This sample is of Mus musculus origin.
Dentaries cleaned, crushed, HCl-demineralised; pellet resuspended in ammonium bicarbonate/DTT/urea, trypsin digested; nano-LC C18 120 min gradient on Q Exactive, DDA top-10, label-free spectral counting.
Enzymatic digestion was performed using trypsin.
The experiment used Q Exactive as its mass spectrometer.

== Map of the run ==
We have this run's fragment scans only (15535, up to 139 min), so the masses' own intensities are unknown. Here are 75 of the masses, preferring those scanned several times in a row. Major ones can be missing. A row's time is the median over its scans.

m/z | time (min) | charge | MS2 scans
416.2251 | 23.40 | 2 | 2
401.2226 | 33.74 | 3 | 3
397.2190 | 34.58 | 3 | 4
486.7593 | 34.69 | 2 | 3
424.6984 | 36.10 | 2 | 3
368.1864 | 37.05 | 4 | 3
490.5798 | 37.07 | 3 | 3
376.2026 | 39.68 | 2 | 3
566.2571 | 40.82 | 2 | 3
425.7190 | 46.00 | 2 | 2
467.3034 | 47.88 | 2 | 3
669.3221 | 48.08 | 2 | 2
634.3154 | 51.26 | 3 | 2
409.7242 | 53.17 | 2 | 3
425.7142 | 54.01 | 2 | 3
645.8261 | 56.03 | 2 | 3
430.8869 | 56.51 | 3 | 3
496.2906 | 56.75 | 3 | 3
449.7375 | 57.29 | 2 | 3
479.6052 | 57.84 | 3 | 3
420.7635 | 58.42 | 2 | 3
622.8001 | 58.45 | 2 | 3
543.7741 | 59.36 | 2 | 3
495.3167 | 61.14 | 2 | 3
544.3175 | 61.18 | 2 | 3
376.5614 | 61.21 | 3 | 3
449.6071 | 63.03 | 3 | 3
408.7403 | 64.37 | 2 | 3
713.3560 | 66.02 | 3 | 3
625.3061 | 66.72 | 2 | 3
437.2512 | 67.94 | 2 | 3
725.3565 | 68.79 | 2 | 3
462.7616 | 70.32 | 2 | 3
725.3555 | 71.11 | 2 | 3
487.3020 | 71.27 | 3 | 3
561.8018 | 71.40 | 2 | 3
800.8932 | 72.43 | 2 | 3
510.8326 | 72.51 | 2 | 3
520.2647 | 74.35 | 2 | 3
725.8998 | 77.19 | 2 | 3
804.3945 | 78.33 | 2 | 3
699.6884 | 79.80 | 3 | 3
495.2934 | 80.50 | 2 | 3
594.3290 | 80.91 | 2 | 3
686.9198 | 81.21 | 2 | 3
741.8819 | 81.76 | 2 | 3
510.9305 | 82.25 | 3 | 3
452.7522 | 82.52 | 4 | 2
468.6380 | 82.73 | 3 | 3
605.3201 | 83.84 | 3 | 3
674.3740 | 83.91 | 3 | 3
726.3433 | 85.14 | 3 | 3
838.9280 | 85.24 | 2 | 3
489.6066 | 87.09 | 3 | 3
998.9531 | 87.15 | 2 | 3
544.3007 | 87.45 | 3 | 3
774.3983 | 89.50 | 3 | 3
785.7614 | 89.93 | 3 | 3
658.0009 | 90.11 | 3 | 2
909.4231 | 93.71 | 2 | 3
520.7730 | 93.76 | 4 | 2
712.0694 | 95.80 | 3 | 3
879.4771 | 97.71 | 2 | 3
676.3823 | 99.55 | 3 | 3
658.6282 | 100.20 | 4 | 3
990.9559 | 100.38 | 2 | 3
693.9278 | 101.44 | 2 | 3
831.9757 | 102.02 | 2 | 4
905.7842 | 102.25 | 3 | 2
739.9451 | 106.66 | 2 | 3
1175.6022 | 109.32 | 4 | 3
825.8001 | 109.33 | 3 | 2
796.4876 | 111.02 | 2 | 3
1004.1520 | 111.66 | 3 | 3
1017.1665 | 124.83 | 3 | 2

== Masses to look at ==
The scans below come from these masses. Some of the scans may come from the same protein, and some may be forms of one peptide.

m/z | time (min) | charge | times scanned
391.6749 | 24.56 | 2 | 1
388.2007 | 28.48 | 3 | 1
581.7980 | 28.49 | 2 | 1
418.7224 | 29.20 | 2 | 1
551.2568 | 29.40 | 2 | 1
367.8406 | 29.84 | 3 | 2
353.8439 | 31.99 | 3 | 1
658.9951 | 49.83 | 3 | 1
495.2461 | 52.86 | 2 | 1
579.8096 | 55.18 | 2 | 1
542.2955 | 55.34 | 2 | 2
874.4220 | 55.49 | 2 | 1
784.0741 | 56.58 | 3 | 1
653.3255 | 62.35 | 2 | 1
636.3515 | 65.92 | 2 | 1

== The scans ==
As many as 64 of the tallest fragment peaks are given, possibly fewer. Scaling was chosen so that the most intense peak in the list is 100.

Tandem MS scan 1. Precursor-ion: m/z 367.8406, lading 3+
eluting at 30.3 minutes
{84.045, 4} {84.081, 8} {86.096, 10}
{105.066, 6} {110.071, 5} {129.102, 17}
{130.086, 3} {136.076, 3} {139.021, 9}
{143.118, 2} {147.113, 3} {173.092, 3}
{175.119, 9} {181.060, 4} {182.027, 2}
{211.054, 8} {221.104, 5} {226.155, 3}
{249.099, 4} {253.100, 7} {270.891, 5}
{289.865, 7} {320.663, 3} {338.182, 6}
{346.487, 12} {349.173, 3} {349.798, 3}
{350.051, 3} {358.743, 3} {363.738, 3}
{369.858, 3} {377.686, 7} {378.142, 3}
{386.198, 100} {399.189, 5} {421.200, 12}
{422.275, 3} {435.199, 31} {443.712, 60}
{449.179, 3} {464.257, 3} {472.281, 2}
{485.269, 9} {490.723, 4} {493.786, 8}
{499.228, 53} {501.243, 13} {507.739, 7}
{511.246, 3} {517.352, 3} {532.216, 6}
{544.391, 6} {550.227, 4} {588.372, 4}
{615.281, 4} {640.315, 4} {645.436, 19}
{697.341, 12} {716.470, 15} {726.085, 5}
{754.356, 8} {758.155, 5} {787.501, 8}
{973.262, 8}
Putative IDs:
* SQDGGRYYR, almost certain
Ions assigned: 84.045 immonium Q-NH3, 136.076 immonium Y, 175.119 y1, 320.663 y4-NH3^2, 338.182 y2, 349.173 y5-NH3^2, 377.686 y6-NH3^2, 386.198 y6^2, 435.199 y7-NH3^2, 443.712 y7^2, 499.228 y8-NH3^2, 501.243 y3, 507.739 y8^2, 640.315 y4-NH3, 697.341 y5-NH3, 754.356 y6-NH3

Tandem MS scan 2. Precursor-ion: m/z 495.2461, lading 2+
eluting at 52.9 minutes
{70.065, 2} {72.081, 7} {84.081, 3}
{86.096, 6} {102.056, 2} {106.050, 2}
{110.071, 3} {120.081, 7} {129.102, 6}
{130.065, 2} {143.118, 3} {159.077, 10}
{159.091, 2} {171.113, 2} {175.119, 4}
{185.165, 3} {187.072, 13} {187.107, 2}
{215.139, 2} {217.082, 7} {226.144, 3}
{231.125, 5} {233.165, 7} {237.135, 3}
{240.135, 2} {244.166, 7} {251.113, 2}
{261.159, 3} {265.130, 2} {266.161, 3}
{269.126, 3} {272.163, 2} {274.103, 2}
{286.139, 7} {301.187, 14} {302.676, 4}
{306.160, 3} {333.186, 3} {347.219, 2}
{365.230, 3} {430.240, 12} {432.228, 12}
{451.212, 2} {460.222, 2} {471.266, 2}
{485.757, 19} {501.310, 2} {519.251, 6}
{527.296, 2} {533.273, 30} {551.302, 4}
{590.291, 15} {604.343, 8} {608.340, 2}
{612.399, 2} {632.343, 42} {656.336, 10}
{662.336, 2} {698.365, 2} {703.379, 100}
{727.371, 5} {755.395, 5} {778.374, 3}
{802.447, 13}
Putative IDs:
* KHVWFGES, more likely than not
Ions assigned: 72.081 immonium V, 84.081 immonium K-NH3, 102.056 immonium E, 106.050 y1, 110.071 immonium H, 120.081 immonium F, 159.091 immonium W, 217.082 y2-H2O, 266.161 b2, 274.103 y3-H2O, 347.219 b3-H2O, 365.230 b3, 551.302 b4, 698.365 b5, 755.395 b6

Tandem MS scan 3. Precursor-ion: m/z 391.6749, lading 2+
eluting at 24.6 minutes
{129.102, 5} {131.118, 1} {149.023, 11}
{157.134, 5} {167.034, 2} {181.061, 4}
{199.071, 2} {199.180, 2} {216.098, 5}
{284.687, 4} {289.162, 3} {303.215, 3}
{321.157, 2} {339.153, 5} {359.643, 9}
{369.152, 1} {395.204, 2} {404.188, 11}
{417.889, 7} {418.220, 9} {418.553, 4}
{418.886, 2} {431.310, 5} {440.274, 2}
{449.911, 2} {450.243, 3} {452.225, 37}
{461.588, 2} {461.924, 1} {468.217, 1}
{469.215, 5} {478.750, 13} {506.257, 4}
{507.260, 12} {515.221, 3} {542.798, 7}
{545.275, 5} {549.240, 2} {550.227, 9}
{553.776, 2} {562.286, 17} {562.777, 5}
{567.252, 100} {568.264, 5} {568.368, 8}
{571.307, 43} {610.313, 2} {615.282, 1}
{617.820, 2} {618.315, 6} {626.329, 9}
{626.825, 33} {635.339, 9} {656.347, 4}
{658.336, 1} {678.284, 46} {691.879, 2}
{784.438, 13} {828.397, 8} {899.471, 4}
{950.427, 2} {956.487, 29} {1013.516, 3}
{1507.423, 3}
Putative IDs:
* SQDGGRY, highly likely
Ions assigned: 199.071 b2-NH3, 216.098 b2, 321.157 y2-NH3, 339.153 y6-H2O^2, 395.204 y3, 452.225 y4, 549.240 y5-H2O, 550.227 y5-NH3, 567.252 y5, 678.284 y6-NH3

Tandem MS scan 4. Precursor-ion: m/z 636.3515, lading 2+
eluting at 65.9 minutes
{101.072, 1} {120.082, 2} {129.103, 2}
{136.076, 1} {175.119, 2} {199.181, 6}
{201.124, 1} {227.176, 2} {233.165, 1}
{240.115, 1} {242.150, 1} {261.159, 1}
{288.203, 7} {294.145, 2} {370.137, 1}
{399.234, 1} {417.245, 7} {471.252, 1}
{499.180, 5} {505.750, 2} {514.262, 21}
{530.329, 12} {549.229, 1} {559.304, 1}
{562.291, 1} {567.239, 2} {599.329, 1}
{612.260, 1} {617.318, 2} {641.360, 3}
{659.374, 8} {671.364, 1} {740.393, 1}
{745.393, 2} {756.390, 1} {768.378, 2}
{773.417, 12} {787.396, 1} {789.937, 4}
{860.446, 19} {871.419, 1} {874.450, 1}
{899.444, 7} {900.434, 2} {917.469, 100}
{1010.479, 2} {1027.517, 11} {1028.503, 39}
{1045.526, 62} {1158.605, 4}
Putative IDs:
* LLQGSNEIELR, almost certain
Ions assigned: 101.072 immonium Q, 175.119 y1, 199.181 a2, 227.176 b2, 242.150 int. LQ, 288.203 y2, 399.234 y3-H2O, 417.245 y3, 514.262 y9-H2O^2, 530.329 y4, 641.360 y5-H2O, 659.374 y5, 756.390 y6-NH3, 773.417 y6, 860.446 y7, 900.434 y8-NH3, 917.469 y8, 1027.517 y9-H2O, 1028.503 y9-NH3, 1045.526 y9, 1158.605 y10

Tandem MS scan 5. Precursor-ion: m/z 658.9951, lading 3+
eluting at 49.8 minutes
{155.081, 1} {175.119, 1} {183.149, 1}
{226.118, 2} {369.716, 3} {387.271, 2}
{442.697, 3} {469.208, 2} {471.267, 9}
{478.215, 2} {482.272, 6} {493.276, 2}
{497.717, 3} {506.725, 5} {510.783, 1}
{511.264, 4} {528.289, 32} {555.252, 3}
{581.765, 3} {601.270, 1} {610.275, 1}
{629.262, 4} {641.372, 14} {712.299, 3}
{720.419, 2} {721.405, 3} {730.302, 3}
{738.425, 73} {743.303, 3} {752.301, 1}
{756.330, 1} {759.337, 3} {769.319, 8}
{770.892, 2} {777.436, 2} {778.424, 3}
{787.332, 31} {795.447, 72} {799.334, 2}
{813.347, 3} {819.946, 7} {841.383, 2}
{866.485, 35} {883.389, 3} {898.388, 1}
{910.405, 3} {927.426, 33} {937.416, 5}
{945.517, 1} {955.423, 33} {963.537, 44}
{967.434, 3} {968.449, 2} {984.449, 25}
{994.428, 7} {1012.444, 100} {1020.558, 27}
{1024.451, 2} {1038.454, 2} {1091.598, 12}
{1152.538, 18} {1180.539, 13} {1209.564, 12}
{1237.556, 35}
Putative IDs:
* NGDRGETGPAGPAGPIGPAGAR, almost certain
Ions assigned: 155.081 int. GP, 175.119 y1, 226.118 int. GPA, 369.716 y8^2, 442.697 b9^2, 469.208 b10-H2O^2, 471.267 y5, 478.215 b10^2, 482.272 y11^2, 493.276 int. PAGPIG, 497.717 b11-H2O^2, 506.725 b11^2, 510.783 y12^2, 511.264 y6-NH3, 528.289 y6, 555.252 b12^2, 581.765 b13-H2O^2, 601.270 a6, 610.275 b14-H2O^2, 629.262 b6, 641.372 y7, 712.299 b7-H2O, 721.405 y8-NH3, 738.425 y8, 759.337 a8, 769.319 b8-H2O, 778.424 y9-NH3, 787.332 b8, 795.447 y9, 866.485 y10, 927.426 a10, 937.416 b10-H2O, 955.423 b10, 963.537 y11, 984.449 a11, 994.428 b11-H2O, 1012.444 b11, 1020.558 y12, 1091.598 y13, 1152.538 a13, 1180.539 b13, 1209.564 a14, 1237.556 b14

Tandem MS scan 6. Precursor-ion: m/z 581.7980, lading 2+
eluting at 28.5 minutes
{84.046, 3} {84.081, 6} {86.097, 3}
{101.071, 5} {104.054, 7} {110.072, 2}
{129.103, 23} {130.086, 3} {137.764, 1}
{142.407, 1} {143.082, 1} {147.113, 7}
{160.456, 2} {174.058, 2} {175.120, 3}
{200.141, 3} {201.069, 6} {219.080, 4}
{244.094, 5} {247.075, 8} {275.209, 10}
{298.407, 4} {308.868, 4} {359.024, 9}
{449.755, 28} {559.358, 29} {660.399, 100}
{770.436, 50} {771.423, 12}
Putative IDs:
* MDQQTGNLKK, almost certain
Ions assigned: 84.046 immonium Q-NH3, 84.081 immonium K-NH3, 86.097 immonium L/I, 101.071 immonium Q, 104.054 immonium M, 129.103 y1-H2O, 130.086 y1-NH3, 147.113 y1, 219.080 a2, 244.094 int. DQ, 247.075 b2, 275.209 y2, 449.755 y8-H2O^2, 559.358 y5, 660.399 y6

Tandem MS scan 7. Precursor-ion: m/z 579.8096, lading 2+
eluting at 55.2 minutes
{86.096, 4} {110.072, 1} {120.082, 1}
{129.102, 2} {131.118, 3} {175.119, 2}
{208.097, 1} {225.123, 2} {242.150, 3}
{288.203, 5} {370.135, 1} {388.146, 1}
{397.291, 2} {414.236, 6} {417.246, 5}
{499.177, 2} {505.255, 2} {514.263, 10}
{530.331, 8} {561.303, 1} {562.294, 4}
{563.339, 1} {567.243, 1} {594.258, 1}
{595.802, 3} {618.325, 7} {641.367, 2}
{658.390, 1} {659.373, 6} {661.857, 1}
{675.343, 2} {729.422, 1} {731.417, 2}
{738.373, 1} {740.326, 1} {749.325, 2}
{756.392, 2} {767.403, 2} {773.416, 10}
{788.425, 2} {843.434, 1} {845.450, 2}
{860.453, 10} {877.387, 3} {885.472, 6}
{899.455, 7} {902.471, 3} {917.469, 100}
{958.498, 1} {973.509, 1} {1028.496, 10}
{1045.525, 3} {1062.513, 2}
Compared with scan 4, the neutral mass is about 113.08 Da lighter. Shared peaks include scan 4's y2, y3, y4, y5, y6, y7, y8 and y9.
Putative IDs:
* LQGSNEIELR, almost certain
Ions assigned: 86.096 immonium L/I, 175.119 y1, 225.123 b2-NH3, 242.150 b2, 288.203 y2, 388.146 int. GSNE, 417.246 y3, 514.263 y9-H2O^2, 530.331 y4, 641.367 y5-H2O, 659.373 y5, 756.392 y6-NH3, 773.416 y6, 860.453 y7, 899.455 y8-H2O, 917.469 y8, 1028.496 y9-NH3, 1045.525 y9

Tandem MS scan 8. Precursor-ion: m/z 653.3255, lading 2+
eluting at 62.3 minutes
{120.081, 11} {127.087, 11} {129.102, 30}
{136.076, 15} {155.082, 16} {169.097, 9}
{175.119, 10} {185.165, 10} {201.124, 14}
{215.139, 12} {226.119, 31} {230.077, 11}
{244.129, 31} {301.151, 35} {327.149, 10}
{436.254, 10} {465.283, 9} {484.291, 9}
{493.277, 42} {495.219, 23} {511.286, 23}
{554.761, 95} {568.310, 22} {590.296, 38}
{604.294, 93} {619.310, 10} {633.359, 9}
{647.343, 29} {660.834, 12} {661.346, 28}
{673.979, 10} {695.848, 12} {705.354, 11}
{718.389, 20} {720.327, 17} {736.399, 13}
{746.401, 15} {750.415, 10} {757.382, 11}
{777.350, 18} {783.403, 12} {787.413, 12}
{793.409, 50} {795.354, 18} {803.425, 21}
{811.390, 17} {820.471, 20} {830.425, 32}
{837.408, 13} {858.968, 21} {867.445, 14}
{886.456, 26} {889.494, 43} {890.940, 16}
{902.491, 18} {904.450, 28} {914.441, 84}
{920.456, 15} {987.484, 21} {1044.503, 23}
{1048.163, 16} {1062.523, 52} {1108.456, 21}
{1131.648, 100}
Putative IDs:
* GETGPAGPAGPIGPAG, highly likely
Ions assigned: 226.119 y3-H2O, 244.129 y3, 301.151 y4, 436.254 int. PAGPI, 493.277 int. PAGPIG, 495.219 b6-H2O, 511.286 y6, 568.310 y7, 720.327 b9-H2O, 736.399 y9, 777.350 b10-H2O, 795.354 b10, 987.484 b12-H2O, 1044.503 b13-H2O, 1062.523 b13

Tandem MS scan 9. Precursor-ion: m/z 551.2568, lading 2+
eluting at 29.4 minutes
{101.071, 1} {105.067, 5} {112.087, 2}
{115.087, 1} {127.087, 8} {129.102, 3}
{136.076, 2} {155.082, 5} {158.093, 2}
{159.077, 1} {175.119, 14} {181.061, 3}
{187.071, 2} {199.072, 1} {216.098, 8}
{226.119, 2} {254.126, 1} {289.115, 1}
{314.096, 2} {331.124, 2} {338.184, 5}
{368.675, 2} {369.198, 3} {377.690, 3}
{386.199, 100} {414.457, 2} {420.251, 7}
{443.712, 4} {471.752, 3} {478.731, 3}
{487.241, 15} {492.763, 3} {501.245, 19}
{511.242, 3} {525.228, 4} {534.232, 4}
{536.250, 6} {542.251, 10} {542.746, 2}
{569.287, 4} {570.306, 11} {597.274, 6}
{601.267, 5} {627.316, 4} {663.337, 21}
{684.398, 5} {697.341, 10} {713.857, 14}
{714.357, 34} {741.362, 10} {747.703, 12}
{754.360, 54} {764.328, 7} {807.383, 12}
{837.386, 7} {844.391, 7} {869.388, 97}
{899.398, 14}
Same neutral mass as scan 1, in a different charge state. Recurring here: scan 1's y1, y2, y3, y6^2 and y7^2.
Putative IDs:
* SQDGGRYYR, almost certain
Ions assigned: 101.071 immonium Q, 112.087 immonium R-NH3, 136.076 immonium Y, 158.093 y1-NH3, 175.119 y1, 199.072 b2-NH3, 216.098 b2, 314.096 b3-NH3, 331.124 b3, 338.184 y2, 377.690 y6-NH3^2, 386.199 y6^2, 443.712 y7^2, 501.245 y3, 542.251 precursor-H2O^2, 542.746 precursor-NH3^2, 601.267 b6, 697.341 y5-NH3, 754.360 y6-NH3, 764.328 b7, 869.388 y7-NH3

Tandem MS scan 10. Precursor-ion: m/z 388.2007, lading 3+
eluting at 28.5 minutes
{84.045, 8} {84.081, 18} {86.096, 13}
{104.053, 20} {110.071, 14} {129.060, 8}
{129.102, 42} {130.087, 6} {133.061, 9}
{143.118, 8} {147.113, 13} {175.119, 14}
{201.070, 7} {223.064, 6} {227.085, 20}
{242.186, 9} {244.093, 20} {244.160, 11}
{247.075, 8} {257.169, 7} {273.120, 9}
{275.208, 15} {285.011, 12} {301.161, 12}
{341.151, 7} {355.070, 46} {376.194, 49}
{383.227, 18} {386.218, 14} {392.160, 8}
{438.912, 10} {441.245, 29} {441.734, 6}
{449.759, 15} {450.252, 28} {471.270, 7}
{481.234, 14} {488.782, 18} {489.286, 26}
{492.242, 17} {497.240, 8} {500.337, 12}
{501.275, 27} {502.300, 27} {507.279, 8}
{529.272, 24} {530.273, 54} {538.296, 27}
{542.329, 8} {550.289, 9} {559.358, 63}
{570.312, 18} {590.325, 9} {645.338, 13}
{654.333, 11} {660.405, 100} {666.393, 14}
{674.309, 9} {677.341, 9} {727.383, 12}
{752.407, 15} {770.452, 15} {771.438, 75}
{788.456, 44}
The same neutral mass as scan 6, in a different charge state and at about the same time. Recurring here: scan 6's b2, y1, y2, y5 and y6.
Putative IDs:
* MDQQTGNLKK, almost certain
Ions assigned: 84.045 immonium Q-NH3, 84.081 immonium K-NH3, 86.096 immonium L/I, 104.053 immonium M, 129.102 y1-H2O, 130.087 y1-NH3, 147.113 y1, 247.075 b2, 273.120 int. TGN, 275.208 y2, 386.218 y7-NH3^2, 449.759 y8-H2O^2, 450.252 y8-NH3^2, 542.329 y5-NH3, 559.358 y5, 660.405 y6, 770.452 y7-H2O, 771.438 y7-NH3, 788.456 y7

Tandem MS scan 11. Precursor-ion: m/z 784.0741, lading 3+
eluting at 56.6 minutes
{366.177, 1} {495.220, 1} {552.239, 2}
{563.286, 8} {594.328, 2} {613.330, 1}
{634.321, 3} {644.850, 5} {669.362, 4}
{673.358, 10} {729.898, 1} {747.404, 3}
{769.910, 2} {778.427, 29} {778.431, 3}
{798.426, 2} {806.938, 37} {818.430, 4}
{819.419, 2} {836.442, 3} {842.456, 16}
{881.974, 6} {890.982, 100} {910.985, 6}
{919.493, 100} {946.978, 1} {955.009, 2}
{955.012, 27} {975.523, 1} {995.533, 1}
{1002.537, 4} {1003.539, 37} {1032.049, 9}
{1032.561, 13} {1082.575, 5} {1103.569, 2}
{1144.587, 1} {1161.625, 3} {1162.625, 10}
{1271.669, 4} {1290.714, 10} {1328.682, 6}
Putative IDs:
* GETGPAGPAGPIGPAGARGPAGPQGPR, almost certain
Ions assigned: 495.220 b6-H2O, 552.239 b7-H2O, 644.850 y14^2, 673.358 y15^2, 729.898 y16^2, 769.910 y17-NH3^2, 778.427 y17^2, 798.426 y18-NH3^2, 806.938 y18^2, 819.419 y9-NH3, 836.442 y9, 842.456 y19^2, 890.982 y20^2, 910.985 y21-NH3^2, 919.493 y21^2, 955.012 y22^2, 1003.539 y23^2, 1032.049 y24^2, 1082.575 y25^2, 1103.569 y12-NH3, 1271.669 y14-NH3, 1328.682 y15-NH3

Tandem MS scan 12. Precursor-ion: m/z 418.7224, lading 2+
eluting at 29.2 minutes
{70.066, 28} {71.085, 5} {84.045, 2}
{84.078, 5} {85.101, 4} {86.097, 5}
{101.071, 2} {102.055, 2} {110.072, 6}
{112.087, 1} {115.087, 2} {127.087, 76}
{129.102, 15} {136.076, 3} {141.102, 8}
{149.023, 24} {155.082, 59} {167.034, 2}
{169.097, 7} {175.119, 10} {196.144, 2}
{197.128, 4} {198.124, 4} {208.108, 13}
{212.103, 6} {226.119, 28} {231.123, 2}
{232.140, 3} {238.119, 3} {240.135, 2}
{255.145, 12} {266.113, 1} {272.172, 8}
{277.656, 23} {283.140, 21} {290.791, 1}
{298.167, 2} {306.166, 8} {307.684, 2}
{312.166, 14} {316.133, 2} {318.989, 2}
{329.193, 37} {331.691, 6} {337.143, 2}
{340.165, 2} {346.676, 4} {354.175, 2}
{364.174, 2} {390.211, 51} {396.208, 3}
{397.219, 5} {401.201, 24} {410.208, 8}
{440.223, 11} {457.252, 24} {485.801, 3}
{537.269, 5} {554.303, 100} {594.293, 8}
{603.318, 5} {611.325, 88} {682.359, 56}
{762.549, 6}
Putative IDs:
* GPAGPQGPR, almost certain
Ions assigned: 70.066 immonium P, 84.045 immonium Q-NH3, 101.071 immonium Q, 112.087 immonium R-NH3, 127.087 a2, 141.102 int. PA-CO, 155.082 b2, 169.097 int. PA, 175.119 y1, 198.124 a3, 208.108 b3-H2O, 226.119 b3, 255.145 y2-NH3, 272.172 y2, 277.656 y5^2, 283.140 b4, 306.166 y6^2, 312.166 y3-NH3, 329.193 y3, 354.175 int. AGPQ, 390.211 y8^2, 410.208 precursor-NH3^2, 440.223 y4-NH3, 457.252 y4, 554.303 y5, 611.325 y6, 682.359 y7

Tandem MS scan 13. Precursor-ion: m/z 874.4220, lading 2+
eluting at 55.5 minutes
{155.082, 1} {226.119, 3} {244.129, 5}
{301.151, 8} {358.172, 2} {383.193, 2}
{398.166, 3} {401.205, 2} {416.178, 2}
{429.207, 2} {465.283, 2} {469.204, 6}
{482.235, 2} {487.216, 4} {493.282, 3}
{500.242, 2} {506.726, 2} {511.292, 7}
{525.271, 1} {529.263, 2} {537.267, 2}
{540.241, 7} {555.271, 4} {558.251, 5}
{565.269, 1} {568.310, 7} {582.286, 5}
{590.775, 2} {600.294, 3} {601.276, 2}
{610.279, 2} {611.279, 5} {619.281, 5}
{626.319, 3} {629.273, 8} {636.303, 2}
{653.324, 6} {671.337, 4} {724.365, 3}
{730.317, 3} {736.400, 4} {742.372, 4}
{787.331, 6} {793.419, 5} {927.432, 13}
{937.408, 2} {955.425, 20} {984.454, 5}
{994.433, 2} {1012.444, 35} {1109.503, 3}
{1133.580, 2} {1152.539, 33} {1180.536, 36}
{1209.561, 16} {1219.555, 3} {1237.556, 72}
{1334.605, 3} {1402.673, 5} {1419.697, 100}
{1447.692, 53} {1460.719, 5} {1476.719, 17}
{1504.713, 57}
Against scan 5, the neutral mass is about 227.13 Da lighter. The peaks in common include scan 5's b8, b10, b11, b11^2, b13 and b14. Moved by the same mass: scan 5's y5 to 244.129 (y3 here), y6 to 301.151 (y4 here), y8 to 511.292 (y6 here), y9 to 568.310 (y7 here), y11 to 736.400 (y9 here).
Putative IDs:
* NGDRGETGPAGPAGPIGPAG, almost certain
Ions assigned: 155.082 int. GP, 226.119 y3-H2O, 244.129 y3, 301.151 y4, 506.726 b11^2, 511.292 y6, 568.310 y7, 590.775 b13^2, 610.279 b14-H2O^2, 619.281 b14^2, 730.317 b7, 736.400 y9, 787.331 b8, 793.419 y10, 927.432 a10, 937.408 b10-H2O, 955.425 b10, 984.454 a11, 994.433 b11-H2O, 1012.444 b11, 1109.503 b12, 1152.539 a13, 1180.536 b13, 1209.561 a14, 1219.555 b14-H2O, 1237.556 b14, 1334.605 b15, 1419.697 a16, 1447.692 b16, 1476.719 a17, 1504.713 b17

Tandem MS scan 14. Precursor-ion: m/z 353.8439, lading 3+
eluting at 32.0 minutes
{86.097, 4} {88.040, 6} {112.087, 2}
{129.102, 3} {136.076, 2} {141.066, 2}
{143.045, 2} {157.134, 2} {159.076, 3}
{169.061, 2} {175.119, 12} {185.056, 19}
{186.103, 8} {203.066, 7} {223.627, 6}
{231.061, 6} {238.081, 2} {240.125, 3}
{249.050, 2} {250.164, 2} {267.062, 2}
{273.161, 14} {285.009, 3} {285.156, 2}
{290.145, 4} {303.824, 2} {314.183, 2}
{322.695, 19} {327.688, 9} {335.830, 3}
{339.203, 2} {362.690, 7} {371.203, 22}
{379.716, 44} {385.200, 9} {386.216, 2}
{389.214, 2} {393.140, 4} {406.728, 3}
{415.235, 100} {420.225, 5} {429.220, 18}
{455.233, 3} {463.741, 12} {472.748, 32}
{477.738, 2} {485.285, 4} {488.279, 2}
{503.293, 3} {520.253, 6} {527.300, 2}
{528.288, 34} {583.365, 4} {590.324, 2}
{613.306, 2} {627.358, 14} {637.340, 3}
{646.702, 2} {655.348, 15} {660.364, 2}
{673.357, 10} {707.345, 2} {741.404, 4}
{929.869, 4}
Putative IDs:
* DDANVVRDR, almost certain
Ions assigned: 88.040 a1, 112.087 immonium R-NH3, 175.119 y1, 203.066 a2, 223.627 y3^2, 231.061 b2, 273.161 y4^2, 285.156 int. ANV, 290.145 y2, 314.183 y5-NH3^2, 322.695 y5^2, 371.203 y6-NH3^2, 379.716 y6^2, 415.235 y7^2, 429.220 y3-NH3, 463.741 y8-H2O^2, 472.748 y8^2, 527.300 y4-H2O, 528.288 y4-NH3, 627.358 y5-NH3, 741.404 y6-NH3

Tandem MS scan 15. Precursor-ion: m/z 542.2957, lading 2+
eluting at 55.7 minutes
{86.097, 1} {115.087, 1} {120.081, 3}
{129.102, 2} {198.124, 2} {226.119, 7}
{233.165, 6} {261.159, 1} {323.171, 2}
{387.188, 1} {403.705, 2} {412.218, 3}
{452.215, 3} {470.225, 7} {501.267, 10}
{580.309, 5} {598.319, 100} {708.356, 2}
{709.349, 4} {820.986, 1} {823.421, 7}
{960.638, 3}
Putative IDs:
* FLPQPPQEK, more likely than not
Ions assigned: 86.097 immonium L/I, 120.081 immonium F, 129.102 y1-H2O, 198.124 int. PQ-CO, 226.119 int. PQ, 233.165 a2, 261.159 b2, 323.171 int. PQP, 387.188 y3-NH3, 403.705 y7-NH3^2, 412.218 y7^2, 452.215 int. PPQE, 501.267 y4, 580.309 y5-H2O, 598.319 y5, 709.349 y6-NH3

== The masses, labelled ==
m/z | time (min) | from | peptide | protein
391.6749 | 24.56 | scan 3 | SQDGGRY | Col1a1
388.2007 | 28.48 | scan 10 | MDQQTGNLKK | Col1a1
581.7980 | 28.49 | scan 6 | MDQQTGNLKK | Col1a1
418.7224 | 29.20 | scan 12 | GPAGPQGPR | Col1a1
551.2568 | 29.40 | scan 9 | SQDGGRYYR | Col1a1
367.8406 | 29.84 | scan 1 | SQDGGRYYR | Col1a1
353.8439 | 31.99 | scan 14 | DDANVVRDR | Col1a1
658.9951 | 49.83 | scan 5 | NGDRGETGPAGPAGPIGPAGAR | Col1a1
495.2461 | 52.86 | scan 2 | KHVWFGES (uncertain) | Col1a1 (or a close relative), if the peptide is right
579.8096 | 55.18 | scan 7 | LQGSNEIELR | Col1a1
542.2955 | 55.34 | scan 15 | FLPQPPQEK (uncertain) | Col1a1, if the peptide is right
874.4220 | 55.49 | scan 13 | NGDRGETGPAGPAGPIGPAG | Col1a1
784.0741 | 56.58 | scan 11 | GETGPAGPAGPIGPAGARGPAGPQGPR | Col1a1
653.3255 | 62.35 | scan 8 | GETGPAGPAGPIGPAG | Col1a1
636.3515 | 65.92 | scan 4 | LLQGSNEIELR | Col1a1

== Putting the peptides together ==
- Scans 1, 3, 4, 5, 6, 7, 8, 9, 10, 11, 12, 13 and 14: 11 peptides of Collagen alpha-1(I) chain (Col1a1, P11087). These scans cover residues 1052-1082, 1198-1206, 1208-1216, 1366-1375 and 1378-1388 of its 1453 residues. Scans 2 and 15 may belong here too.